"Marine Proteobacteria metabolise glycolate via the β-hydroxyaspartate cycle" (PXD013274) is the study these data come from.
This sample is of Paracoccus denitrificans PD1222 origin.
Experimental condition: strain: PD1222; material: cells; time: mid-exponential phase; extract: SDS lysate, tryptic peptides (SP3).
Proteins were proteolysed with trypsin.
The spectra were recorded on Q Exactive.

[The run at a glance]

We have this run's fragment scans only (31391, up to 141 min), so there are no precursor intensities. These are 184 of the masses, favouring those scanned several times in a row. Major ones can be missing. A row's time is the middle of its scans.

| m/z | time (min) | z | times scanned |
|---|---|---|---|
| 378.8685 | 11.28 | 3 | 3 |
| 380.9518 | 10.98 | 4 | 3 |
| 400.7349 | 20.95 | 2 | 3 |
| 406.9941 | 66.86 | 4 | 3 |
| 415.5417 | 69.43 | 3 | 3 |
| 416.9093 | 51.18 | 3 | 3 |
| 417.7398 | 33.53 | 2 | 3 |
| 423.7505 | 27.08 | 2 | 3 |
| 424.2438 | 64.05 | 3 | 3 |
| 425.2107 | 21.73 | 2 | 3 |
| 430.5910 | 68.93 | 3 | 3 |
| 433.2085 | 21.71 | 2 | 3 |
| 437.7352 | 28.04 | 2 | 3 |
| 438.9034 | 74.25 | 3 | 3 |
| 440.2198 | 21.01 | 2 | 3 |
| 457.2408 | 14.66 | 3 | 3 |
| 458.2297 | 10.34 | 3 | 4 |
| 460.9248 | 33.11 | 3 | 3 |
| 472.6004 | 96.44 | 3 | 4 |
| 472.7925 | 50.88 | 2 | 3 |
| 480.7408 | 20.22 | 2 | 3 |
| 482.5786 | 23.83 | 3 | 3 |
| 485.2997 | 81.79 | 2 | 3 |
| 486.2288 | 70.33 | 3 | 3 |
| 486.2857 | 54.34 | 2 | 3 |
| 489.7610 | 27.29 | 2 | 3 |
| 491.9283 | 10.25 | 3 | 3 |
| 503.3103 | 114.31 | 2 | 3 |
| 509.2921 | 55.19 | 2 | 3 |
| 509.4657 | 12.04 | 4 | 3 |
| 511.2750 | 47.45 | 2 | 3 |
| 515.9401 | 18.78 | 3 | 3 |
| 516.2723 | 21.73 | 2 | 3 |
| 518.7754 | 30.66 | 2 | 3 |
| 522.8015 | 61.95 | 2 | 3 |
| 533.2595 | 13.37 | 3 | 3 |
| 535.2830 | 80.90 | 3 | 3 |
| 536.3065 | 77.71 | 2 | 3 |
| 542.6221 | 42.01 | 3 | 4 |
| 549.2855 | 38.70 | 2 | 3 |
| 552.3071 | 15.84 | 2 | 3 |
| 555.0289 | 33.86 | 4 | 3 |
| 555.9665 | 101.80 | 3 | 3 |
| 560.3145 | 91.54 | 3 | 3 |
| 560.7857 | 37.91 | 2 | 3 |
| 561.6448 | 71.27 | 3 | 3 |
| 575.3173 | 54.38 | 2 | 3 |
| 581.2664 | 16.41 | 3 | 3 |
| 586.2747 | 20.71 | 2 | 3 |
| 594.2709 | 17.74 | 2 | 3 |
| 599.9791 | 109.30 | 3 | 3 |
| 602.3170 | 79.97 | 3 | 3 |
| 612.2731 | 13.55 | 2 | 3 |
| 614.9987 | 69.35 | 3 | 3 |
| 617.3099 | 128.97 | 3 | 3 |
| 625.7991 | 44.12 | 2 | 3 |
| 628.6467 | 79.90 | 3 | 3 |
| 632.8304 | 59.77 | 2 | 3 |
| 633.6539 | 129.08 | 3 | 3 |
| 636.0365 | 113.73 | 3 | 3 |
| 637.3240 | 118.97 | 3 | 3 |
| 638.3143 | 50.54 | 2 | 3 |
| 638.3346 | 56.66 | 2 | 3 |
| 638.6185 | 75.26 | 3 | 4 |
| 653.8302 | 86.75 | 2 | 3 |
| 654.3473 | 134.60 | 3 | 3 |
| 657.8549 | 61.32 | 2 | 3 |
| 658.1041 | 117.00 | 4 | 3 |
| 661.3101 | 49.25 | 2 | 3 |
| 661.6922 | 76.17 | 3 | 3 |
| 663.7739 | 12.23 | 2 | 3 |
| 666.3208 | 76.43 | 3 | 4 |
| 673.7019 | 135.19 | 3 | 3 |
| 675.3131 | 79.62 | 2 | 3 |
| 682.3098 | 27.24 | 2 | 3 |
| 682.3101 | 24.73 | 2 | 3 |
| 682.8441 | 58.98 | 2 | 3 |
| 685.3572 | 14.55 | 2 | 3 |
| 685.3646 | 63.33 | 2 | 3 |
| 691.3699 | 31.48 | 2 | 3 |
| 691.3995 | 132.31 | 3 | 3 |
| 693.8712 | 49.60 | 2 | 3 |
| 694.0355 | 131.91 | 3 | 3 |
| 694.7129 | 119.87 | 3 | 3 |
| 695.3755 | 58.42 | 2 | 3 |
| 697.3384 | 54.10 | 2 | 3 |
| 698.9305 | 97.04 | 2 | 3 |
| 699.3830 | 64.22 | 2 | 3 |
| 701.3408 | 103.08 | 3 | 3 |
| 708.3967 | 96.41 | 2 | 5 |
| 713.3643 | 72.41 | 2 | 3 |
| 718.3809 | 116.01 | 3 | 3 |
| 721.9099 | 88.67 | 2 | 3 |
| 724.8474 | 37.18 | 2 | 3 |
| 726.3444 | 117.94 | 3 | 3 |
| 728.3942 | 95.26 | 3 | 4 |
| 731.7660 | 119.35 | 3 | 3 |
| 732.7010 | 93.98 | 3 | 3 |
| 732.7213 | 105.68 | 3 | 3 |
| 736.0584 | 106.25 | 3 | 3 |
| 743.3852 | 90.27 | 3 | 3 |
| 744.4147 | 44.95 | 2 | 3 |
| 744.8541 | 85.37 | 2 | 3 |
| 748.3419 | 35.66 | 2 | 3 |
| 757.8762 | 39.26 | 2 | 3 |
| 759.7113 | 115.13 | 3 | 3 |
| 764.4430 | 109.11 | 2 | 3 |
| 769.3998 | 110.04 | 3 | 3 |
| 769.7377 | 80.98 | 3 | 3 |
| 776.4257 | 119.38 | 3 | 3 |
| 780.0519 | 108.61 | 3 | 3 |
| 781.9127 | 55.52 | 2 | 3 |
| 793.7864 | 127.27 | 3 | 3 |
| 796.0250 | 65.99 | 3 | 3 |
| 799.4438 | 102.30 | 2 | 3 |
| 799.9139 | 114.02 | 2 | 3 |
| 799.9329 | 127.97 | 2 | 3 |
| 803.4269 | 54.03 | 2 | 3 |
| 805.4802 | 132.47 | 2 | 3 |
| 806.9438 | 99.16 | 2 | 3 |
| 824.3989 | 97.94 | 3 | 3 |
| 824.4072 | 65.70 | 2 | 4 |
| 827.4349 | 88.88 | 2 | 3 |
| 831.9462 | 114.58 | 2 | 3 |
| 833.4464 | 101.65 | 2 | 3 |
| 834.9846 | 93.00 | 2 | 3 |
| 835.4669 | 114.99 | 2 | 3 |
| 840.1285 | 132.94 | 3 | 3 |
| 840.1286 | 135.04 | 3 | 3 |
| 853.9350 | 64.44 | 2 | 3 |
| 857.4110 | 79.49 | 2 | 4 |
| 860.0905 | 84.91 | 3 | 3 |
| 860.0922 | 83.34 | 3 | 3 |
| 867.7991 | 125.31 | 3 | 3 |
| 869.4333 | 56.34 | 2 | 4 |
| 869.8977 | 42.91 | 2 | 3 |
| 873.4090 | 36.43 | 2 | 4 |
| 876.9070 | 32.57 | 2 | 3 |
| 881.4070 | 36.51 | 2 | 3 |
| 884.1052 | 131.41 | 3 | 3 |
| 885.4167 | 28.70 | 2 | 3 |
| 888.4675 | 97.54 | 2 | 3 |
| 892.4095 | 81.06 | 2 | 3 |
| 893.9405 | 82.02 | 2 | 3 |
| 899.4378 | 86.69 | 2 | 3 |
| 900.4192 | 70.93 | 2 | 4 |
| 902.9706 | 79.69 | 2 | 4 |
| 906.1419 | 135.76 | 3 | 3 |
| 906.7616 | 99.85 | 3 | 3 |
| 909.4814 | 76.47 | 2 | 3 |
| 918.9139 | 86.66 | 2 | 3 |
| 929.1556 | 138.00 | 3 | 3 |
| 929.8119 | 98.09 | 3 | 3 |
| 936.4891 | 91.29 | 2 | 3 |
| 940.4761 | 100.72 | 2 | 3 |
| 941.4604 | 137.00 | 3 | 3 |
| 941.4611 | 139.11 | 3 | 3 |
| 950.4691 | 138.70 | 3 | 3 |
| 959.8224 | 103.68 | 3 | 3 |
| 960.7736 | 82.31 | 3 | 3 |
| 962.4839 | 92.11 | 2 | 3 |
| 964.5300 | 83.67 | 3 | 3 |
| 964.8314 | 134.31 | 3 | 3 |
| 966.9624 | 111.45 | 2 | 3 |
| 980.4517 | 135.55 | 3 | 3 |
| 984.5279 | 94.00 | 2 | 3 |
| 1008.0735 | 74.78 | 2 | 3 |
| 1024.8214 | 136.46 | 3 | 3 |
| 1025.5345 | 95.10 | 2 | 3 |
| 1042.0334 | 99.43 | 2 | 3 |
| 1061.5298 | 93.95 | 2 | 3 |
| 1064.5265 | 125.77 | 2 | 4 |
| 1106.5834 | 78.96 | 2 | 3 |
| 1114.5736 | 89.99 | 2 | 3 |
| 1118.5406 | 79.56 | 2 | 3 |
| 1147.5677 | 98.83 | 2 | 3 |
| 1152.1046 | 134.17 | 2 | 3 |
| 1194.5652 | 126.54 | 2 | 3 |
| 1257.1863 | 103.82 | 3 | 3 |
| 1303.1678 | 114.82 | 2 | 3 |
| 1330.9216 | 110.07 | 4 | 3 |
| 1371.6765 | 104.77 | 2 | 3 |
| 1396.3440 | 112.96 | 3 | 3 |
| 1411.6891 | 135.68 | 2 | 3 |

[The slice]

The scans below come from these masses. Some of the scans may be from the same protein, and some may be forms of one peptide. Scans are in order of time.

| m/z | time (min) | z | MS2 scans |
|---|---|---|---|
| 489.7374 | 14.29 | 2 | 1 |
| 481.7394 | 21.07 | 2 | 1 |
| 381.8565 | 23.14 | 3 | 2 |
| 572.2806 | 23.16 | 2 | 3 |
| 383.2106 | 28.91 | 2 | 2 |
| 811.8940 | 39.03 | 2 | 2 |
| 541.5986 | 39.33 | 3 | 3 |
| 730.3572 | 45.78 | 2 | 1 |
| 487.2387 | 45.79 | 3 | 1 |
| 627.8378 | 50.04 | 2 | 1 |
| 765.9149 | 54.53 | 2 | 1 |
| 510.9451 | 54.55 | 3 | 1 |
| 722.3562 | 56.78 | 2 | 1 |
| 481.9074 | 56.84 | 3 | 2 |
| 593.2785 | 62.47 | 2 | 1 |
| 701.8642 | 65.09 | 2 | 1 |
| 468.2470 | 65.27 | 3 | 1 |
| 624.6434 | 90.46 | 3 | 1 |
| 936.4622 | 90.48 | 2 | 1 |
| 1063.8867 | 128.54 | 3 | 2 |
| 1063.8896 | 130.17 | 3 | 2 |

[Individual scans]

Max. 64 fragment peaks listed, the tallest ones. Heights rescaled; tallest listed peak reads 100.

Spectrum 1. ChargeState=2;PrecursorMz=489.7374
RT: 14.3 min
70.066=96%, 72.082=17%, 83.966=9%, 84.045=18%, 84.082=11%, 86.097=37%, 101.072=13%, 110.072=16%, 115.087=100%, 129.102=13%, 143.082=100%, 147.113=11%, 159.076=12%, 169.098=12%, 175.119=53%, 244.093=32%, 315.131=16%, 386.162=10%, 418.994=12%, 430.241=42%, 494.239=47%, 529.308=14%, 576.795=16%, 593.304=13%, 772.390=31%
Ranked matches:
1. AAGDAVTAM[Oxidation]R: 0.99
Protein: TRAP dicarboxylate transporter, DctP subunit (Pden_4715, A1BB82)
Peak annotations: 72.08 is imm(V), 115.09 is a2, 143.08 is b2, 175.12 is y1, 244.09 is int AGD, 315.13 is b4, 386.16 is b5, 430.24 is y4-CH4SO, 494.24 is y4, 529.31 is y5-CH4SO, 593.30 is y5, 772.39 is y8-CH4SO

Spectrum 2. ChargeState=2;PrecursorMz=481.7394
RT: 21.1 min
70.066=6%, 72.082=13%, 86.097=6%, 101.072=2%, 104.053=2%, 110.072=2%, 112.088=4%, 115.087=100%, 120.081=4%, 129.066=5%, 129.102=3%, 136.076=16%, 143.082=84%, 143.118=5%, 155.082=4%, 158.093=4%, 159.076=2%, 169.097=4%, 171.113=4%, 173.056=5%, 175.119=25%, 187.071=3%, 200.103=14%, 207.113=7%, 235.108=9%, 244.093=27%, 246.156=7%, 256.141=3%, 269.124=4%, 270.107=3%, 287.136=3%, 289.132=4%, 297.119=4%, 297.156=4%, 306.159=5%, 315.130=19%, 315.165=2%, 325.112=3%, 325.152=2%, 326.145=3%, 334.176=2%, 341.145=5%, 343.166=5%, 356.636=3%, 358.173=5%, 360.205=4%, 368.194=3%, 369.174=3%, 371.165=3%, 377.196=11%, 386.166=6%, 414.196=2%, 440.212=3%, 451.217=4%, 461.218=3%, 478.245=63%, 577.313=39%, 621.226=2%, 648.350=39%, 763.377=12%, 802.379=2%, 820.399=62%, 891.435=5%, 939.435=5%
Against scan 1, the neutral mass is about 16.00 Da lighter. Shared peaks include that scan's b2, b4, b5 and y1. Shifted by that mass: that scan's y4 to 478.25, y5 to 577.31.
Ranked matches:
1. AAGDAVTAMR: 0.99
Protein: TRAP dicarboxylate transporter, DctP subunit (Pden_4715, A1BB82)
Peak annotations: 72.08 is imm(V), 101.07 is int AG-CO, 104.05 is imm(M), 112.09 is imm(R-NH3), 115.09 is a2, 129.07 is int AG, 143.08 is b2, 143.12 is int AV-CO, 158.09 is y1-NH3, 159.08 is int DA-CO, 171.11 is int AV, 173.06 is int GD, 175.12 is y1, 187.07 is int DA, 200.10 is b3, 244.09 is int AGD, 287.14 is a4, 289.13 is y2-NH3, 297.12 is b4-H2O, 306.16 is y2, 315.13 is b4, 358.17 is a5, 377.20 is y3, 386.17 is b5, 461.22 is y4-NH3, 478.25 is y4, 577.31 is y5, 648.35 is y6, 763.38 is y7, 820.40 is y8, 891.44 is y9

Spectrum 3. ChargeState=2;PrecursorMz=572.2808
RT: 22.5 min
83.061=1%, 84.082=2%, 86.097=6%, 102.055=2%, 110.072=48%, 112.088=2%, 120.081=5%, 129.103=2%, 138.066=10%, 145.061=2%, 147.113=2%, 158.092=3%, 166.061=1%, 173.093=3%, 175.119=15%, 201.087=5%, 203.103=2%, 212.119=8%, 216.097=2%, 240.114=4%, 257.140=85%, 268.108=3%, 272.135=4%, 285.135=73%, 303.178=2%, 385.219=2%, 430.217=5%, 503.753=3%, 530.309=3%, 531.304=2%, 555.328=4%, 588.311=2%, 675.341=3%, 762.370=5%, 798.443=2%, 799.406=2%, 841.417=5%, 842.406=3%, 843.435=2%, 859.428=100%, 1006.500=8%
Ranked matches:
1. HFPSSGLGGER: 0.99
Protein: TRAP dicarboxylate transporter, DctP subunit (Pden_4715, A1BB82)
Peak annotations: 86.10 is imm(L/I), 102.06 is imm(E), 110.07 is imm(H), 112.09 is imm(R-NH3), 120.08 is imm(F), 145.06 is int SG, 158.09 is y1-NH3, 175.12 is y1, 257.14 is a2, 285.14 is b2, 430.22 is y9^2+, 503.75 is y10^2+, 588.31 is y6, 675.34 is y7, 762.37 is y8, 841.42 is y9-H2O, 842.41 is y9-NH3, 859.43 is y9, 1006.50 is y10

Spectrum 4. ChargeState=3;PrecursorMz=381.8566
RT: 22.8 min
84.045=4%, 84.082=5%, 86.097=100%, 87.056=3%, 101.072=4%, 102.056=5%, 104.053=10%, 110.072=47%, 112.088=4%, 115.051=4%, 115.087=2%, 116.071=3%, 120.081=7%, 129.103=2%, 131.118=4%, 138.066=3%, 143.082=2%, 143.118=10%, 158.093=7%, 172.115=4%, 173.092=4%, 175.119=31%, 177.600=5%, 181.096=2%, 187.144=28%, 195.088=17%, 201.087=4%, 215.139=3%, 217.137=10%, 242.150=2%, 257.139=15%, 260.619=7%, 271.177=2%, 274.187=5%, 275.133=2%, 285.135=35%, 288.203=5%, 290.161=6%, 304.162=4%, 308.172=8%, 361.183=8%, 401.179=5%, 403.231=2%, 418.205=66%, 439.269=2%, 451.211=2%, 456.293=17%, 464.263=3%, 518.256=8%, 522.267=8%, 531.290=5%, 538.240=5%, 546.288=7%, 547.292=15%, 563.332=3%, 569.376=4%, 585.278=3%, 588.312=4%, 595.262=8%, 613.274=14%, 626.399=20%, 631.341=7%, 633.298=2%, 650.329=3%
The same neutral mass as scan 3, at another charge and at about the same time. Recurring here: that scan's b2, y1 and y6.
Ranked matches:
1. HFPSSGLGGER: 0.99
Protein: TRAP dicarboxylate transporter, DctP subunit (Pden_4715, A1BB82)
Peak annotations: 84.05 is imm(E-H2O), 86.10 is imm(L/I), 87.06 is int GG-CO, 102.06 is imm(E), 110.07 is imm(H), 112.09 is imm(R-NH3), 115.05 is int GG, 120.08 is imm(F), 158.09 is y1-NH3, 175.12 is y1, 181.10 is y3^2+, 257.14 is a2, 285.14 is b2, 304.16 is y2, 361.18 is y3, 401.18 is y4-NH3, 418.21 is y4, 451.21 is b4-H2O, 531.29 is y5, 538.24 is b5-H2O, 585.28 is a6, 588.31 is y6, 595.26 is b6-H2O, 613.27 is b6

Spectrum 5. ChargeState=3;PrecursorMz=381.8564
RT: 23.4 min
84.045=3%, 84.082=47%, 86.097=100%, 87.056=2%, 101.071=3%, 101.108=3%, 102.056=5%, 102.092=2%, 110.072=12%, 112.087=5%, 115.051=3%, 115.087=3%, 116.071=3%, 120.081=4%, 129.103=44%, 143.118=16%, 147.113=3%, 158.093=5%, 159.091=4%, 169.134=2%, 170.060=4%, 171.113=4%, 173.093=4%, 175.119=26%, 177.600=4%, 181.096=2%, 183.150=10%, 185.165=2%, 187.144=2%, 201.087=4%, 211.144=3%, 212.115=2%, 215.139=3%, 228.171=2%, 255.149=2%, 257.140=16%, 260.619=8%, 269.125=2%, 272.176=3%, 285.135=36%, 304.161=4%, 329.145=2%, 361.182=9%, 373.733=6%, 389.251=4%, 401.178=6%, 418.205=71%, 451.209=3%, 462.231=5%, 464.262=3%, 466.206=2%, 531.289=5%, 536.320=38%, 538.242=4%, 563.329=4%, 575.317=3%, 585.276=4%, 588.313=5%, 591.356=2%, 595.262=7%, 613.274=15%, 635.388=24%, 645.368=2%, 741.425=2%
The same neutral mass as scan 3, in a different charge state. The peaks in common include scan 3's b2, y1 and y6.
Ranked matches:
1. HFPSSGLGGER: 0.99
Protein: TRAP dicarboxylate transporter, DctP subunit (Pden_4715, A1BB82)
Peak annotations: 84.05 is imm(E-H2O), 86.10 is imm(L/I), 87.06 is int GG-CO, 102.06 is imm(E), 110.07 is imm(H), 112.09 is imm(R-NH3), 115.05 is int GG, 120.08 is imm(F), 143.12 is int GL-CO, 158.09 is y1-NH3, 171.11 is int GL, 175.12 is y1, 181.10 is y3^2+, 257.14 is a2, 285.14 is b2, 304.16 is y2, 329.15 is int PSSG, 361.18 is y3, 401.18 is y4-NH3, 418.21 is y4, 451.21 is b4-H2O, 531.29 is y5, 538.24 is b5-H2O, 585.28 is a6, 588.31 is y6, 595.26 is b6-H2O, 613.27 is b6

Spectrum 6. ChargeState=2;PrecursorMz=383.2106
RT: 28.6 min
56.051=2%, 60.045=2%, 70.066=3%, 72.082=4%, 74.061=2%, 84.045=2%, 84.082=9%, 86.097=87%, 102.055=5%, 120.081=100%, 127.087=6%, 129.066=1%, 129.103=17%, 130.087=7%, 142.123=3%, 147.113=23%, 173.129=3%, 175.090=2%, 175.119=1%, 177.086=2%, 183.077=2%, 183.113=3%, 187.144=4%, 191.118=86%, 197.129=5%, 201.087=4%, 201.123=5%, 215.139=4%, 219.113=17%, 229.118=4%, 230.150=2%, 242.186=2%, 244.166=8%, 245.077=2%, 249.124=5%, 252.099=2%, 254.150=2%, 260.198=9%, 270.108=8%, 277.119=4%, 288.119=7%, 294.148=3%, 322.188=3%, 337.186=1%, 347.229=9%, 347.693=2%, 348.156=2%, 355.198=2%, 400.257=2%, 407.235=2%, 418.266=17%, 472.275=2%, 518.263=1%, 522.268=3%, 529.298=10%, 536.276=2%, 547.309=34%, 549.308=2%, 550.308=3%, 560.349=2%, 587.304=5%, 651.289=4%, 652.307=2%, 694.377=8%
Ranked matches:
1. AFEASLK: 0.99
Protein: TRAP dicarboxylate transporter, DctP subunit (Pden_4715, A1BB82)
Peak annotations: 60.05 is imm(S), 84.05 is imm(E-H2O), 84.08 is imm(K-NH3), 86.10 is imm(L/I), 102.06 is imm(E), 120.08 is imm(F), 129.10 is y1-H2O, 130.09 is y1-NH3, 147.11 is y1, 183.08 is int EA-H2O, 191.12 is a2, 201.09 is int EA, 201.12 is y4-NH3^2+, 219.11 is b2, 242.19 is y2-H2O, 249.12 is int FE-CO, 260.20 is y2, 270.11 is int EAS-H2O, 277.12 is int FE, 288.12 is int EAS, 347.23 is y3, 347.69 is y6^2+, 348.16 is b3, 400.26 is y4-H2O, 418.27 is y4, 529.30 is y5-H2O, 547.31 is y5, 694.38 is y6

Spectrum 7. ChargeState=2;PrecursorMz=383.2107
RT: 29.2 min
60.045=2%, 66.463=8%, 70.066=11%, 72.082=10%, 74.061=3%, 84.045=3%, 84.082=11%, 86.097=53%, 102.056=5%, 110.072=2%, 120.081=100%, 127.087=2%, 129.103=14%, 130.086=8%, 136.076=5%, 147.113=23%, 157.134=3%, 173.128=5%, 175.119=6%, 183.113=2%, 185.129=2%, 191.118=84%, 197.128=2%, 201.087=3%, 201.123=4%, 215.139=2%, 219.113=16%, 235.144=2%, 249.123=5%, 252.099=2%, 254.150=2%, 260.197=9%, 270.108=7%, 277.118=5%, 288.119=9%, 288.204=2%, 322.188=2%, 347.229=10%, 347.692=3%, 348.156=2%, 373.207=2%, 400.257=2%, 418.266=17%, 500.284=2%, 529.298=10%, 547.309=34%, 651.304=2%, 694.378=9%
Same precursor as scan 6. The peaks in common include that scan's b3, y1, y2, y3, y4, y5, y6 and y6^2+.
Ranked matches:
1. AFEASLK: 0.99
Protein: TRAP dicarboxylate transporter, DctP subunit (Pden_4715, A1BB82)
Peak annotations: 60.05 is imm(S), 84.05 is imm(E-H2O), 84.08 is imm(K-NH3), 86.10 is imm(L/I), 102.06 is imm(E), 120.08 is imm(F), 129.10 is y1-H2O, 130.09 is y1-NH3, 147.11 is y1, 191.12 is a2, 201.09 is int EA, 201.12 is y4-NH3^2+, 219.11 is b2, 249.12 is int FE-CO, 260.20 is y2, 270.11 is int EAS-H2O, 277.12 is int FE, 288.12 is int EAS, 347.23 is y3, 347.69 is y6^2+, 348.16 is b3, 400.26 is y4-H2O, 418.27 is y4, 529.30 is y5-H2O, 547.31 is y5, 694.38 is y6

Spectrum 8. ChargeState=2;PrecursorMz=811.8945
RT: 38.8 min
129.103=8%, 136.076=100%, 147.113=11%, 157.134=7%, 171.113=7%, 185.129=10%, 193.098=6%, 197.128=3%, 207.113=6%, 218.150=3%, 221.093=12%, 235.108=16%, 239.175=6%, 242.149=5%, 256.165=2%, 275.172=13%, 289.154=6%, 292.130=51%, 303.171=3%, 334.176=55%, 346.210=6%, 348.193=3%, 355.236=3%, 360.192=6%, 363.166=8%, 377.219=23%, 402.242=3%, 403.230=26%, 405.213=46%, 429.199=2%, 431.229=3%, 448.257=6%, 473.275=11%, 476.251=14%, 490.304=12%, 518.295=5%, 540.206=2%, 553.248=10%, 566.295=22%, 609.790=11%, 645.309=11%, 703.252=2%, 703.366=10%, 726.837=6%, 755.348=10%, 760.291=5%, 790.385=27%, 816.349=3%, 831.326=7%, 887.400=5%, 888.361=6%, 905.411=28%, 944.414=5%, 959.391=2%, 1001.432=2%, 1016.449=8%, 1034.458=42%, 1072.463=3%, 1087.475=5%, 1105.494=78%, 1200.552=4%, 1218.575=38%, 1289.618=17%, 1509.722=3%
Ranked matches:
1. IGYALAEDSHYGAGAK: 0.98
Protein: TRAP dicarboxylate transporter, DctP subunit (Pden_4715, A1BB82)
Peak annotations: 129.10 is y1-H2O, 136.08 is imm(Y), 147.11 is y1, 157.13 is int AL-CO, 171.11 is b2, 185.13 is int AL, 193.10 is int GY-CO, 207.11 is int YA-CO, 218.15 is y2, 221.09 is int GY, 235.11 is int YA, 256.17 is int ALA, 275.17 is y3, 292.13 is int GYA, 334.18 is b3, 346.21 is y4, 348.19 is int YAL, 377.22 is a4, 403.23 is y5, 405.21 is b4, 429.20 is int LAED, 490.30 is a5, 518.30 is b5, 553.25 is y11^2+, 566.30 is y6, 609.79 is y12^2+, 645.31 is y13^2+, 726.84 is y14^2+, 755.35 is y15^2+, 790.39 is y8, 887.40 is y9-H2O, 905.41 is y9, 1016.45 is y10-H2O, 1034.46 is y10, 1087.48 is y11-H2O, 1105.49 is y11, 1218.58 is y12, 1289.62 is y13

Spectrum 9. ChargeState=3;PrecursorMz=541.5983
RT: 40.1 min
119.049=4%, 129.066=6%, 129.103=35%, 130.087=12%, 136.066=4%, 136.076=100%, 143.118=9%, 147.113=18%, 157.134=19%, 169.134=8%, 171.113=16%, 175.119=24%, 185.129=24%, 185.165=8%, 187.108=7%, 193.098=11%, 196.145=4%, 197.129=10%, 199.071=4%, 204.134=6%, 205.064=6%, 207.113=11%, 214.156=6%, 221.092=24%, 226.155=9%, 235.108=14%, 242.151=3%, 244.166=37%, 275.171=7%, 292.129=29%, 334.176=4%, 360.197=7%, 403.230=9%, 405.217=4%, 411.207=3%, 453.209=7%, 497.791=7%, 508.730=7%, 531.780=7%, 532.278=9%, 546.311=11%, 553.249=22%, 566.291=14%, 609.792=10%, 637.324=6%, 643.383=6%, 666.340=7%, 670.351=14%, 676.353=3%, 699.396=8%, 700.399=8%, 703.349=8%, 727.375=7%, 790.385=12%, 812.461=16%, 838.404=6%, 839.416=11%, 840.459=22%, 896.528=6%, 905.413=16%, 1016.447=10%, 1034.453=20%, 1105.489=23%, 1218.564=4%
The same neutral mass as scan 8, at another charge. Shared peaks include scan 8's y6, y8, y9, y10, y11, y11^2+, y12 and y12^2+.
Ranked matches:
1. IGYALAEDSHYGAGAK: 0.98
Protein: TRAP dicarboxylate transporter, DctP subunit (Pden_4715, A1BB82)
Peak annotations: 129.07 is int GA, 129.10 is y1-H2O, 130.09 is y1-NH3, 136.08 is imm(Y), 143.12 is a2, 147.11 is y1, 157.13 is int AL-CO, 171.11 is b2, 185.13 is int AL, 193.10 is int GY-CO, 207.11 is int YA-CO, 221.09 is int GY, 235.11 is int YA, 275.17 is y3, 292.13 is int GYA, 334.18 is b3, 403.23 is y5, 405.22 is b4, 453.21 is y9^2+, 508.73 is y10-H2O^2+, 553.25 is y11^2+, 566.29 is y6, 609.79 is y12^2+, 703.35 is y7, 790.39 is y8, 905.41 is y9, 1016.45 is y10-H2O, 1034.45 is y10, 1105.49 is y11, 1218.56 is y12

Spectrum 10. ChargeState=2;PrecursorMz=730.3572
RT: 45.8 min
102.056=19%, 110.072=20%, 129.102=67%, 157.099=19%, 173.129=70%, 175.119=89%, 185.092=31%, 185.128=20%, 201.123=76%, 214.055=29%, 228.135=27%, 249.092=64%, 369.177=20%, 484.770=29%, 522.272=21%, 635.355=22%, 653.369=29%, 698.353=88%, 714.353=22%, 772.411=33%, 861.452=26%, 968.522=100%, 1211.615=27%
Ranked matches:
1. TM[Oxidation]ENPVHIEAFR: 0.99
Protein: TRAP dicarboxylate transporter, DctP subunit (Pden_4715, A1BB82)
Peak annotations: 102.06 is imm(E), 110.07 is imm(H), 175.12 is y1, 185.09 is b2-CH4SO, 249.09 is b2, 484.77 is y8^2+, 522.27 is y4, 635.36 is y5, 698.35 is parent-CH4SO^2+, 772.41 is y6, 968.52 is y8, 1211.62 is y10

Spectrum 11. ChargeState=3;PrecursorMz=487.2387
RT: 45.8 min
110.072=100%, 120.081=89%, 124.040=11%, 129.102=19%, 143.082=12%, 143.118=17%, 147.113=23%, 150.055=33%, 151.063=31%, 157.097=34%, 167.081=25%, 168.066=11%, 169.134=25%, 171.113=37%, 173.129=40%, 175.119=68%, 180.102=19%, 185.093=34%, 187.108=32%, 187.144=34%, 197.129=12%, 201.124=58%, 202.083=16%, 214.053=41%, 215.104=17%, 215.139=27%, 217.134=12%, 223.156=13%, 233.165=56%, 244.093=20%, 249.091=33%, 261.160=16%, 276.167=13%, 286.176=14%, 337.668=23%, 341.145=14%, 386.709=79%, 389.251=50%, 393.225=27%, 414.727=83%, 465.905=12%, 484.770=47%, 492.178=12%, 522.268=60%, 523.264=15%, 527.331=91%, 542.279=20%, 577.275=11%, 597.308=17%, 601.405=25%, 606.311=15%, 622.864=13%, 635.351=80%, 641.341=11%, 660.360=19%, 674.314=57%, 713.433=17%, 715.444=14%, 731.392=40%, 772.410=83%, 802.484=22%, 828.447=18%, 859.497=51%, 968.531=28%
Same neutral mass as scan 10, at another charge and at about the same time. The peaks in common include that scan's b2, y1, y4, y5, y6, y8 and y8^2+.
Ranked matches:
1. TM[Oxidation]ENPVHIEAFR: 0.99
Protein: TRAP dicarboxylate transporter, DctP subunit (Pden_4715, A1BB82)
Peak annotations: 110.07 is imm(H), 120.08 is imm(F), 175.12 is y1, 185.09 is b2-CH4SO, 249.09 is b2, 341.15 is int ENP, 386.71 is y6^2+, 393.23 is y3, 465.91 is parent-CH4SO^3+, 484.77 is y8^2+, 492.18 is b4, 522.27 is y4, 597.31 is y10-H2O^2+, 606.31 is y10^2+, 635.35 is y5, 772.41 is y6, 968.53 is y8

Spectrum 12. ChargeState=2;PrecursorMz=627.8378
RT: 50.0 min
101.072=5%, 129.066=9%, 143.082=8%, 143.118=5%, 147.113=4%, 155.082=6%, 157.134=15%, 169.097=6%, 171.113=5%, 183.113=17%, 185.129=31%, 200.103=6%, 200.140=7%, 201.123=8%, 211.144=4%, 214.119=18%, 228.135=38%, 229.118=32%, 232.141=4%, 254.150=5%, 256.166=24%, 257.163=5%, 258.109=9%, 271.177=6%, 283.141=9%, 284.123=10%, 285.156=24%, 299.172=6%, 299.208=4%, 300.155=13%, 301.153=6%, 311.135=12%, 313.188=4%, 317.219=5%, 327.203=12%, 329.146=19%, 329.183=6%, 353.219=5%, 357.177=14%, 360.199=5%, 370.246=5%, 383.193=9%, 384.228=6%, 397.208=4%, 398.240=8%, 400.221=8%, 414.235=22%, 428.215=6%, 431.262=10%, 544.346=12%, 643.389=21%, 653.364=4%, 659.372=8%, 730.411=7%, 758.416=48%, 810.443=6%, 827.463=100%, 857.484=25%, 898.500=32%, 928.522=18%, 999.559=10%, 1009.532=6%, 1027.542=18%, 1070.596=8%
Ranked matches:
1. GAVEAPADLNGLK: 0.99
Protein: TRAP dicarboxylate transporter, DctP subunit (Pden_4715, A1BB82)
Peak annotations: 101.07 is a2, 129.07 is b2, 147.11 is y1, 200.14 is a3, 228.14 is b3, 284.12 is int PAD, 285.16 is int LNG, 299.21 is y3-H2O, 300.16 is int AVE, 317.22 is y3, 329.18 is a4, 357.18 is b4, 397.21 is int VEAP, 400.22 is a5, 414.24 is y8^2+, 428.22 is b5, 431.26 is y4, 544.35 is y5, 659.37 is y6, 730.41 is y7, 810.44 is y8-NH3, 827.46 is y8, 898.50 is y9, 1009.53 is y10-H2O, 1027.54 is y10
Probable second peptide in the scan: IAAAAVDGLIQGR (2+), giving 185.13 is b2, 232.14 is y2, 256.17 is b3, 327.20 is b4, 360.20 is y3, 398.24 is b5, 643.39 is y6, 758.42 is y7, 857.48 is y8, 928.52 is y9, 999.56 is y10, 1070.60 is y11

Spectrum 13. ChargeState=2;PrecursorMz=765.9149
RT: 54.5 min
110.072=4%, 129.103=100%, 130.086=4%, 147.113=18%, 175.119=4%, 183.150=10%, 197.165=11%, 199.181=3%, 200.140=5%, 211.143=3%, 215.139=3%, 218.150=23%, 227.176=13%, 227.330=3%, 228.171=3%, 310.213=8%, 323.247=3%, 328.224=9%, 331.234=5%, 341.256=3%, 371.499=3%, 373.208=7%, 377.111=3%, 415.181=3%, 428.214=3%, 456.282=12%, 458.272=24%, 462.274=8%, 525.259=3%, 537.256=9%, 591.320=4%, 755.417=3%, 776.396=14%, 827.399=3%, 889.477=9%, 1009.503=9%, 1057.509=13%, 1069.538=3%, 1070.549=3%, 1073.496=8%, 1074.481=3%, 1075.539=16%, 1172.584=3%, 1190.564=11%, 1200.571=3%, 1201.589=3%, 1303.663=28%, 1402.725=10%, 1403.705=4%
Ranked matches:
1. KVLDGEIGQEMLAK: 0.99
Protein: TRAP dicarboxylate transporter, DctP subunit (Pden_4715, A1BB82)
Peak annotations: 129.10 is y1-H2O, 130.09 is y1-NH3, 147.11 is y1, 200.14 is y2-H2O, 211.14 is b2-NH3, 218.15 is y2, 228.17 is b2, 323.25 is b3-H2O, 331.23 is y3, 341.26 is b3, 415.18 is int LDGE, 428.21 is int EIGQ, 456.28 is b4, 462.27 is y4, 591.32 is y5, 755.42 is b7, 776.40 is y7, 889.48 is y8, 1069.54 is b10, 1070.55 is b10 isotope, 1075.54 is y10, 1190.56 is y11, 1200.57 is b11, 1303.66 is y12, 1402.73 is y13

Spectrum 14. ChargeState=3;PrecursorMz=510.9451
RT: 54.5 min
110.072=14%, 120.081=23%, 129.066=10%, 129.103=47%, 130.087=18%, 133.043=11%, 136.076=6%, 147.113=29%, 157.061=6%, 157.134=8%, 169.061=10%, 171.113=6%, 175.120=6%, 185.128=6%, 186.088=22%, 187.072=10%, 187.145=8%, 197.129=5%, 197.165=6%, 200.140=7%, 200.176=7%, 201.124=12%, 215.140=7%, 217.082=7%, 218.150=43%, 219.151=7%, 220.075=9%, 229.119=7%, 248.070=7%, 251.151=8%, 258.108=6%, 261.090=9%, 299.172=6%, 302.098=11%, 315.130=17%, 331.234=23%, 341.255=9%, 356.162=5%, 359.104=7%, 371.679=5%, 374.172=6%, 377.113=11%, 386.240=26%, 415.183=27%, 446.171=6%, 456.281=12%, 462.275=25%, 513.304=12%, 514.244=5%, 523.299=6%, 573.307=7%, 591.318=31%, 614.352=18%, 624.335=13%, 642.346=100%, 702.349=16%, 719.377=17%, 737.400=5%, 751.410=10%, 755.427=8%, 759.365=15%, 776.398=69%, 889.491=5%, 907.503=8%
The same neutral mass as scan 13, at another charge and at about the same time. Shared peaks include that scan's b4, b7, y1, y2, y3, y4, y5 and y7.
Ranked matches:
1. KVLDGEIGQEMLAK: 0.99
Protein: TRAP dicarboxylate transporter, DctP subunit (Pden_4715, A1BB82)
Peak annotations: 129.10 is y1-H2O, 130.09 is y1-NH3, 147.11 is y1, 157.13 is int LA-CO, 169.06 is int GE-H2O, 171.11 is int IG, 185.13 is int LA, 186.09 is int GQ, 187.07 is int GE, 200.14 is y2-H2O, 200.18 is a2, 201.12 is y2-NH3, 218.15 is y2, 229.12 is int LD, 258.11 is int QE, 261.09 is int EM, 299.17 is int IGQ, 302.10 is int DGE, 315.13 is int GQE, 331.23 is y3, 341.26 is b3, 356.16 is int EML-H2O, 374.17 is int EML, 415.18 is int LDGE, 446.17 is int GQEM, 456.28 is b4, 462.28 is y4, 513.30 is b5, 573.31 is y5-H2O, 591.32 is y5, 614.35 is a6, 624.34 is b6-H2O, 642.35 is b6, 702.35 is y6-NH3, 719.38 is y6, 755.43 is b7, 759.37 is y7-NH3, 776.40 is y7

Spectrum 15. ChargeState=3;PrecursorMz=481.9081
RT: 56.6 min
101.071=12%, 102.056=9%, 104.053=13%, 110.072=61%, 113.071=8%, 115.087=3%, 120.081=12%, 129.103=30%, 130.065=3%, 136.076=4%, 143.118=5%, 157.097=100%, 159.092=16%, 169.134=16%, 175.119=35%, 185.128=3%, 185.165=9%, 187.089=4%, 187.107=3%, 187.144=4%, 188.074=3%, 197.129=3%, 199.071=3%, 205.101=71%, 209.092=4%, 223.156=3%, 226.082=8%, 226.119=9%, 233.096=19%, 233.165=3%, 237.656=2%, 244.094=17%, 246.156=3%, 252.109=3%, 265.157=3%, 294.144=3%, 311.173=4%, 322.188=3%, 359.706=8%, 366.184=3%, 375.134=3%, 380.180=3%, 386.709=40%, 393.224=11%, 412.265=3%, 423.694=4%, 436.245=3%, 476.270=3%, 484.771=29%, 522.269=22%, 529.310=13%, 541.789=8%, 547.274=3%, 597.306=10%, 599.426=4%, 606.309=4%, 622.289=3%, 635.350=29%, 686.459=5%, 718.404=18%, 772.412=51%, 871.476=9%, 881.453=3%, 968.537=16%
Compared with scan 11, this peptide measures about 15.99 Da lighter. The peaks in common include that scan's y3, y4, y5, y6, y6^2+, y8, y8^2+ and y10^2+. Moved by the same mass: that scan's b2 to 233.10.
Ranked matches:
1. TMENPVHIEAFR: 0.99
Protein: TRAP dicarboxylate transporter, DctP subunit (Pden_4715, A1BB82)
Peak annotations: 102.06 is imm(E), 104.05 is imm(M), 110.07 is imm(H), 120.08 is imm(F), 169.13 is int PV-CO, 175.12 is y1, 197.13 is int PV, 205.10 is a2, 226.08 is int EN-H2O, 233.10 is b2, 244.09 is int EN, 311.17 is int NPV, 322.19 is y2, 375.13 is int MEN, 386.71 is y6^2+, 393.22 is y3, 436.25 is y7^2+, 484.77 is y8^2+, 522.27 is y4, 541.79 is y9^2+, 597.31 is y10-H2O^2+, 606.31 is y10^2+, 635.35 is y5, 772.41 is y6, 871.48 is y7, 968.54 is y8

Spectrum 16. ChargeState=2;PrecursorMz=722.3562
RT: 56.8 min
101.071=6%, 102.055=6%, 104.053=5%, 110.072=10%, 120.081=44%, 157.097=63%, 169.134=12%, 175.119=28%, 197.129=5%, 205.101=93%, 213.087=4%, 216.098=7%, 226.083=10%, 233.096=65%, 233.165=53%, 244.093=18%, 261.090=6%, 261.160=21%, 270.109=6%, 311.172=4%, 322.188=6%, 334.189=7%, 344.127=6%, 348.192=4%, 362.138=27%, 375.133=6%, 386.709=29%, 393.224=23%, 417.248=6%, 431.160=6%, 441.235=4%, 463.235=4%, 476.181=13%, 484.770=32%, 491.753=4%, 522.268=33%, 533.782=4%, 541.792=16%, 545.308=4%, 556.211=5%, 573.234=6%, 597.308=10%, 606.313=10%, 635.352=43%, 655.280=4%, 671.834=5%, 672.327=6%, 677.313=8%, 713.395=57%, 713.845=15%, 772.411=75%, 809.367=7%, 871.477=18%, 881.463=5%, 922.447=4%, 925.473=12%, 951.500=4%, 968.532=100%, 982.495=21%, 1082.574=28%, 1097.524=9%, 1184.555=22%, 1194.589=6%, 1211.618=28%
The same neutral mass as scan 15, in a different charge state and at about the same time. The peaks in common include scan 15's y5, y6, y6^2+, y7, y8, y8^2+, y9^2+ and y10^2+.
Ranked matches:
1. TMENPVHIEAFR: 0.99
Protein: TRAP dicarboxylate transporter, DctP subunit (Pden_4715, A1BB82)
Peak annotations: 102.06 is imm(E), 104.05 is imm(M), 110.07 is imm(H), 120.08 is imm(F), 169.13 is int PV-CO, 175.12 is y1, 197.13 is int PV, 205.10 is a2, 216.10 is int EN-CO, 226.08 is int EN-H2O, 233.10 is b2, 244.09 is int EN, 261.09 is int ME, 311.17 is int NPV, 322.19 is y2, 334.19 is int PVH, 344.13 is b3-H2O, 362.14 is b3, 375.13 is int MEN, 386.71 is y6^2+, 393.22 is y3, 476.18 is b4, 484.77 is y8^2+, 522.27 is y4, 541.79 is y9^2+, 556.21 is b5-NH3, 573.23 is b5, 597.31 is y10-H2O^2+, 606.31 is y10^2+, 635.35 is y5, 655.28 is b6-NH3, 671.83 is y11^2+, 713.85 is parent-NH3^2+, 772.41 is y6, 809.37 is b7, 871.48 is y7, 922.45 is b8, 951.50 is y8-NH3, 968.53 is y8, 1082.57 is y9, 1194.59 is y10-NH3, 1211.62 is y10

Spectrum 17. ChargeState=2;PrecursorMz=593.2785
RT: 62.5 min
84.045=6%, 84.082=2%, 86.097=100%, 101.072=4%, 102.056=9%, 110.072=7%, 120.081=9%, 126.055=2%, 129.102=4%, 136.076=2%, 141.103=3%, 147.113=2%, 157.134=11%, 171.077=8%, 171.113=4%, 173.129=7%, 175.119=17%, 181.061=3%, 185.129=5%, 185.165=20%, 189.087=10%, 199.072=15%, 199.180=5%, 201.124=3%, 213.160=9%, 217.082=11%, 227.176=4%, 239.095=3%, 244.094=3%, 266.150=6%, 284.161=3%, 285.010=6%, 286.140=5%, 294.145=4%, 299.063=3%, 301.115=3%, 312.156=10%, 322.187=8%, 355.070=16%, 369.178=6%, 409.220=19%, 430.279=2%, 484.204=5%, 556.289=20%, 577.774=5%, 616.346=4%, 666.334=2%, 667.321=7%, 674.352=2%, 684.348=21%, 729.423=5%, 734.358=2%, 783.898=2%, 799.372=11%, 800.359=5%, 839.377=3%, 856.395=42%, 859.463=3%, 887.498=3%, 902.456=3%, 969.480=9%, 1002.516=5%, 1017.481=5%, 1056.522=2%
Ranked matches:
1. ESLGDQFSFR: 0.99
Protein: TRAP dicarboxylate transporter, DctP subunit (Pden_4715, A1BB82)
Peak annotations: 84.05 is imm(E-H2O), 86.10 is imm(L/I), 101.07 is imm(Q), 102.06 is a1, 120.08 is imm(F), 171.11 is int LG, 173.13 is int SL-CO, 175.12 is y1, 189.09 is a2, 199.07 is b2-H2O, 201.12 is int SL, 217.08 is b2, 244.09 is int DQ, 286.14 is int LGD, 301.12 is int GDQ, 312.16 is b3-H2O, 322.19 is y2, 369.18 is b4-H2O, 409.22 is y3, 484.20 is b5-H2O, 556.29 is y4, 666.33 is y5-H2O, 667.32 is y5-NH3, 684.35 is y5, 799.37 is y6, 839.38 is y7-NH3, 856.40 is y7, 969.48 is y8, 1056.52 is y9
Probable second peptide in the scan: ALDSALAQIER (2+), giving 185.13 is b2, 616.35 is y5, 729.42 is y6, 887.50 is y8, 1002.52 is y9

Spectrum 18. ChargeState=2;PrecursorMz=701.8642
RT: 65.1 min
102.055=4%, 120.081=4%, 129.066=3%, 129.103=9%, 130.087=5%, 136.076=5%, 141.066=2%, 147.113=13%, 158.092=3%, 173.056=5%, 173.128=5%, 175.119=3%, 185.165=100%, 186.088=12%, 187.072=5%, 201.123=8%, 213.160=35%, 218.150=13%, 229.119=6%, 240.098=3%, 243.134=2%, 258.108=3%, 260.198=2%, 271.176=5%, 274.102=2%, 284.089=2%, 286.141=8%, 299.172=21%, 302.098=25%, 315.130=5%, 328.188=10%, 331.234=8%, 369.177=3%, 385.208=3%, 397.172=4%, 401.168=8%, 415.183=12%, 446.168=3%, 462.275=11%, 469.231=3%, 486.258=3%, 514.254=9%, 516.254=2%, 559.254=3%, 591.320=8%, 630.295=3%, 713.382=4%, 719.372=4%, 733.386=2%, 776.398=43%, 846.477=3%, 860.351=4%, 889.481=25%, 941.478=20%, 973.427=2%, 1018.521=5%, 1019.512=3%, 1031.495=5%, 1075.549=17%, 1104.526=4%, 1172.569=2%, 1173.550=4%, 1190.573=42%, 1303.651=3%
Against scan 14, this peptide measures about 128.10 Da lighter. Shared peaks include scan 14's y1, y2, y3, y4, y5, y6 and y7. Moved by the same mass: that scan's b3 to 213.16 (b2 here), b4 to 328.19 (b3 here), b5 to 385.21 (b4 here), b6 to 514.25 (b5 here).
Ranked matches:
1. VLDGEIGQEMLAK: 0.99
Protein: TRAP dicarboxylate transporter, DctP subunit (Pden_4715, A1BB82)
Peak annotations: 102.06 is imm(E), 129.10 is y1-H2O, 130.09 is y1-NH3, 147.11 is y1, 158.09 is int GQ-CO, 173.06 is int DG, 185.17 is a2, 186.09 is int GQ, 187.07 is int GE, 201.12 is y2-NH3, 213.16 is b2, 218.15 is y2, 229.12 is int LD, 240.10 is int QE-H2O, 243.13 is int EI, 258.11 is int QE, 284.09 is int DGE-H2O, 286.14 is int LDG, 299.17 is int IGQ, 302.10 is int DGE, 315.13 is int GQE, 328.19 is b3, 331.23 is y3, 385.21 is b4, 415.18 is int LDGE, 446.17 is int GQEM, 462.28 is y4, 486.26 is a5, 514.25 is b5, 591.32 is y5, 719.37 is y6, 776.40 is y7, 889.48 is y8, 1018.52 is y9, 1075.55 is y10, 1172.57 is y11-H2O, 1173.55 is y11-NH3, 1190.57 is y11, 1303.65 is y12

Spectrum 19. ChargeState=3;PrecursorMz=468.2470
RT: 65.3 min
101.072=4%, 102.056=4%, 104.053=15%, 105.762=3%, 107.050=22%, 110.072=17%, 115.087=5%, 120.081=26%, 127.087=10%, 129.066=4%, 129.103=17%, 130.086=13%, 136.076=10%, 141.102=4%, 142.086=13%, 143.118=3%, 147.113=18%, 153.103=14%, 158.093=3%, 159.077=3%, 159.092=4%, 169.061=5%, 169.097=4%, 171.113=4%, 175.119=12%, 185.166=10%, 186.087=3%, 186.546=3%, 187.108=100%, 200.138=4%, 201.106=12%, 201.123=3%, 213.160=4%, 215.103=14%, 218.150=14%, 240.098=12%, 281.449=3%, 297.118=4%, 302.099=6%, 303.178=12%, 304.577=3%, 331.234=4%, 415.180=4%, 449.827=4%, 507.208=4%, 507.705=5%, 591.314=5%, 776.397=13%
The same neutral mass as scan 18, in a different charge state and at about the same time. Shared peaks include scan 18's b2, y1, y2, y3, y5 and y7.
Ranked matches:
1. VLDGEIGQEMLAK: 0.99
Protein: TRAP dicarboxylate transporter, DctP subunit (Pden_4715, A1BB82)
Peak annotations: 101.07 is imm(Q), 102.06 is imm(E), 104.05 is imm(M), 129.10 is y1-H2O, 130.09 is y1-NH3, 147.11 is y1, 185.17 is a2, 200.14 is y2-H2O, 201.12 is y2-NH3, 213.16 is b2, 218.15 is y2, 302.10 is int DGE, 331.23 is y3, 415.18 is int LDGE, 591.31 is y5, 776.40 is y7

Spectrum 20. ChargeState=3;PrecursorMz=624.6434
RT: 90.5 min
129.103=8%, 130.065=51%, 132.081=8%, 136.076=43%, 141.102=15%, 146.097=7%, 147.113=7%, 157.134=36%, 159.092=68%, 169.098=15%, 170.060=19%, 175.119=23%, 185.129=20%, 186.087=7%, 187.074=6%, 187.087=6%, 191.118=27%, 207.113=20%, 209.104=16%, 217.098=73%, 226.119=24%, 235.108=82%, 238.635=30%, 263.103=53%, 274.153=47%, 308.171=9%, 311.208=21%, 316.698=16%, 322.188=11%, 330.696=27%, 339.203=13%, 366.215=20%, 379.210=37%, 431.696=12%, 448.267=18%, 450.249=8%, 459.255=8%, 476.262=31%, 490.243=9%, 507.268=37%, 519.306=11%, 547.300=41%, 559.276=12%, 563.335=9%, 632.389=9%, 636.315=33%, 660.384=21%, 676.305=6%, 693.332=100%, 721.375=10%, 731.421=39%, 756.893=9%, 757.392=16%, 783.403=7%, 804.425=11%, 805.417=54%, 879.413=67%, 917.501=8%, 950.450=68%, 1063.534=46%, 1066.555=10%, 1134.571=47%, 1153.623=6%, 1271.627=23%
Ranked matches:
1. FDPAGLHALAWGEQGFR: 0.99
Protein: TRAP dicarboxylate transporter, DctP subunit (Pden_4715, A1BB82)
Peak annotations: 141.10 is int PA-CO, 157.13 is int AL-CO, 159.09 is imm(W), 169.10 is int PA, 175.12 is y1, 185.13 is int AL, 186.09 is int QG, 187.07 is int GE, 209.10 is int HA, 226.12 is int PAG, 235.11 is a2, 263.10 is b2, 308.17 is int GLH, 322.19 is y2, 339.20 is int PAGL, 379.21 is y3, 431.70 is y7-NH3^2+, 476.26 is int PAGLH, 490.24 is y4-NH3, 507.27 is y4, 547.30 is int PAGLHA, 559.28 is y10-NH3^2+, 636.32 is y5, 676.31 is y6-NH3, 693.33 is y6, 721.38 is y13^2+, 756.89 is y14^2+, 805.42 is y15^2+, 879.41 is y7, 950.45 is y8, 1063.53 is y9, 1134.57 is y10, 1271.63 is y11

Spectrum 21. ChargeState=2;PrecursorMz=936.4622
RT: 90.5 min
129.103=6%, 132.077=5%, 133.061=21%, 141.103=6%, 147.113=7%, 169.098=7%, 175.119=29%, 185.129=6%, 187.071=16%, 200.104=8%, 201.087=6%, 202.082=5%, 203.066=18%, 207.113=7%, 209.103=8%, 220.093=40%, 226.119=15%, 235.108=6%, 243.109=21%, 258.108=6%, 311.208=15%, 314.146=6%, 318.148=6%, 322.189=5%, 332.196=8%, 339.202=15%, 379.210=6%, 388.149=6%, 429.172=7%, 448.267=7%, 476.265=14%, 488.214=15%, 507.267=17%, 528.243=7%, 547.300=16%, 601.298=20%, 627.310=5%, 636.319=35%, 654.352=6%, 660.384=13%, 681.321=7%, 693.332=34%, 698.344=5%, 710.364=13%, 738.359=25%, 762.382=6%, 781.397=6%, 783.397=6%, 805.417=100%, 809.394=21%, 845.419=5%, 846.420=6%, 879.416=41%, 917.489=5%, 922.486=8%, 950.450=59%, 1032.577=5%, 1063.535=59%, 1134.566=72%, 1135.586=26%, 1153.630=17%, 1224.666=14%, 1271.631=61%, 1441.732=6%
Same neutral mass as scan 20, at another charge and at about the same time. Shared peaks include scan 20's y5, y6, y7, y8, y9, y10, y11 and y15^2+.
Ranked matches:
1. FDPAGLHALAWGEQGFR: 0.99
Protein: TRAP dicarboxylate transporter, DctP subunit (Pden_4715, A1BB82)
Peak annotations: 141.10 is int PA-CO, 169.10 is int PA, 175.12 is y1, 187.07 is int GE, 209.10 is int HA, 226.12 is int PAG, 235.11 is a2, 258.11 is int EQ, 322.19 is y2, 339.20 is int PAGL, 379.21 is y3, 476.27 is int PAGLH, 488.21 is b5, 507.27 is y4, 547.30 is int PAGLHA, 601.30 is b6, 627.31 is y11-H2O^2+, 636.32 is y5, 693.33 is y6, 710.36 is a7, 738.36 is b7, 781.40 is a8, 805.42 is y15^2+, 809.39 is b8, 879.42 is y7, 922.49 is b9, 950.45 is y8, 1063.54 is y9, 1134.57 is y10, 1271.63 is y11, 1441.73 is y13
Probable second peptide in the scan: ALFANMAGSLIEHEQIK (2+), giving 147.11 is y1, 185.13 is b2, 332.20 is b3, 783.40 is y6, 1153.63 is y10, 1224.67 is y11

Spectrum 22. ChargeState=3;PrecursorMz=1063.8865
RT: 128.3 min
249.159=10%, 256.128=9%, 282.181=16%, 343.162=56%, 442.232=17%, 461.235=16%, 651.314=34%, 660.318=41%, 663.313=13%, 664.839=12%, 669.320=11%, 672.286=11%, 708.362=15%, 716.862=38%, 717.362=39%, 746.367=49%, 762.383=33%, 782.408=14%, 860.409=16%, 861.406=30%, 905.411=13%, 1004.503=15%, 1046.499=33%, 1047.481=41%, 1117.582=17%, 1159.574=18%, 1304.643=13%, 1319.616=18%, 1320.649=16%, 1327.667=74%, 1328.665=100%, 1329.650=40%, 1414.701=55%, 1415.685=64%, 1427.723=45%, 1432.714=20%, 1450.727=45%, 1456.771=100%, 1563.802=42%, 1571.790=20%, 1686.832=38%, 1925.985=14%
Ranked matches:
1. YLTLDGHVYSSTIILVSPALWNGLDDAQK: 0.90
Protein: TRAP dicarboxylate transporter, DctP subunit (Pden_4715, A1BB82)
Peak annotations: 249.16 is a2, 256.13 is int SPA, 282.18 is int PAL, 461.24 is y4, 660.32 is b12-H2O^2+, 669.32 is b12^2+, 716.86 is b13-H2O^2+, 717.36 is b13-H2O^2+ isotope, 746.37 is y7, 782.41 is b14^2+, 860.41 is y8, 1046.50 is y9, 1159.57 is y10, 1319.62 is b12-H2O, 1327.67 is y12, 1328.67 is y12 isotope, 1414.70 is y13, 1432.71 is b13-H2O, 1450.73 is b13, 1563.80 is b14

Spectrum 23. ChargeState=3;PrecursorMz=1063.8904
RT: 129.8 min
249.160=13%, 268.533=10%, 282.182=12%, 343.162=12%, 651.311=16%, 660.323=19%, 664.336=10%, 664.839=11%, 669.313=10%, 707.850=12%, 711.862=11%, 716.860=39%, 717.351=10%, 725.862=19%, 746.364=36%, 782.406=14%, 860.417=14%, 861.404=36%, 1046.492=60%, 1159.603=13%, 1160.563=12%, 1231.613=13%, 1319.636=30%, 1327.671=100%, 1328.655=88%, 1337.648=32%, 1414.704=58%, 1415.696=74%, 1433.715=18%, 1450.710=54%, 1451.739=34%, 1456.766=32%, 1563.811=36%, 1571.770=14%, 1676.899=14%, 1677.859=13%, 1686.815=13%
The same precursor as scan 22, but 2 min later. The peaks in common include that scan's b13, b14, b14^2+, y7, y8, y9, y12 and y13.
Ranked matches:
1. YLTLDGHVYSSTIILVSPALWNGLDDAQK: 0.90
Protein: TRAP dicarboxylate transporter, DctP subunit (Pden_4715, A1BB82)
Peak annotations: 249.16 is a2, 282.18 is int PAL, 660.32 is b12-H2O^2+, 664.34 is y12^2+, 664.84 is y12^2+ isotope, 669.31 is b12^2+, 707.85 is y13^2+, 716.86 is b13-H2O^2+, 725.86 is b13^2+, 746.36 is y7, 782.41 is b14^2+, 860.42 is y8, 1046.49 is y9, 1319.64 is b12-H2O, 1327.67 is y12, 1337.65 is b12, 1414.70 is y13, 1415.70 is y13 isotope, 1450.71 is b13, 1563.81 is b14, 1676.90 is b15

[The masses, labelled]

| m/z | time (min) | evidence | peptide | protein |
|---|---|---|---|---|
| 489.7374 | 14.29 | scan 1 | AAGDAVTAM[Oxidation]R | TRAP dicarboxylate transporter, DctP subunit (A1BB82) |
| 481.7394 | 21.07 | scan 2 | AAGDAVTAMR | TRAP dicarboxylate transporter, DctP subunit (A1BB82) |
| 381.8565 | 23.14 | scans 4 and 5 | HFPSSGLGGER | TRAP dicarboxylate transporter, DctP subunit (A1BB82) |
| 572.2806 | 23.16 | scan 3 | HFPSSGLGGER | TRAP dicarboxylate transporter, DctP subunit (A1BB82) |
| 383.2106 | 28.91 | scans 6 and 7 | AFEASLK | TRAP dicarboxylate transporter, DctP subunit (A1BB82) |
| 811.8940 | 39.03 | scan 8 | IGYALAEDSHYGAGAK | TRAP dicarboxylate transporter, DctP subunit (A1BB82) |
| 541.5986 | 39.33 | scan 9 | IGYALAEDSHYGAGAK | TRAP dicarboxylate transporter, DctP subunit (A1BB82) |
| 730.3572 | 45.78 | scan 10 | TM[Oxidation]ENPVHIEAFR | TRAP dicarboxylate transporter, DctP subunit (A1BB82) |
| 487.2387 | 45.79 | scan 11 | TM[Oxidation]ENPVHIEAFR | TRAP dicarboxylate transporter, DctP subunit (A1BB82) |
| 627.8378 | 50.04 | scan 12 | GAVEAPADLNGLK | TRAP dicarboxylate transporter, DctP subunit (A1BB82) |
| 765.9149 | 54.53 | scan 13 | KVLDGEIGQEMLAK | TRAP dicarboxylate transporter, DctP subunit (A1BB82) |
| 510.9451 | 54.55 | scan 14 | KVLDGEIGQEMLAK | TRAP dicarboxylate transporter, DctP subunit (A1BB82) |
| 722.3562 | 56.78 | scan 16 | TMENPVHIEAFR | TRAP dicarboxylate transporter, DctP subunit (A1BB82) |
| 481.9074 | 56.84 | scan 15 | TMENPVHIEAFR | TRAP dicarboxylate transporter, DctP subunit (A1BB82) |
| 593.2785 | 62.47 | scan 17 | ESLGDQFSFR | TRAP dicarboxylate transporter, DctP subunit (A1BB82) |
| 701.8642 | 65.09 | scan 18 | VLDGEIGQEMLAK | TRAP dicarboxylate transporter, DctP subunit (A1BB82) |
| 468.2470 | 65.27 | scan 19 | VLDGEIGQEMLAK | TRAP dicarboxylate transporter, DctP subunit (A1BB82) |
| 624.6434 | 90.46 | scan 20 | FDPAGLHALAWGEQGFR | TRAP dicarboxylate transporter, DctP subunit (A1BB82) |
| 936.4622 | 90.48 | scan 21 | FDPAGLHALAWGEQGFR | TRAP dicarboxylate transporter, DctP subunit (A1BB82) |
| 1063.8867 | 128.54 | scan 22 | YLTLDGHVYSSTIILVSPALWNGLDDAQK | TRAP dicarboxylate transporter, DctP subunit (A1BB82) |
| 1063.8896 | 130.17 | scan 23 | YLTLDGHVYSSTIILVSPALWNGLDDAQK | TRAP dicarboxylate transporter, DctP subunit (A1BB82) |

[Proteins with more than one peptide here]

- Scans 1, 2, 3, 4, 5, 6, 7, 8, 9, 10, 11, 12, 13, 14, 15, 16, 17, 18, 19, 20, 21, 22 and 23: 11 peptides of TRAP dicarboxylate transporter, DctP subunit (Pden_4715, A1BB82). These scans cover residues 25-68, 113-143, 150-162, 165-176, 220-248 and 254-263 of its 322 residues.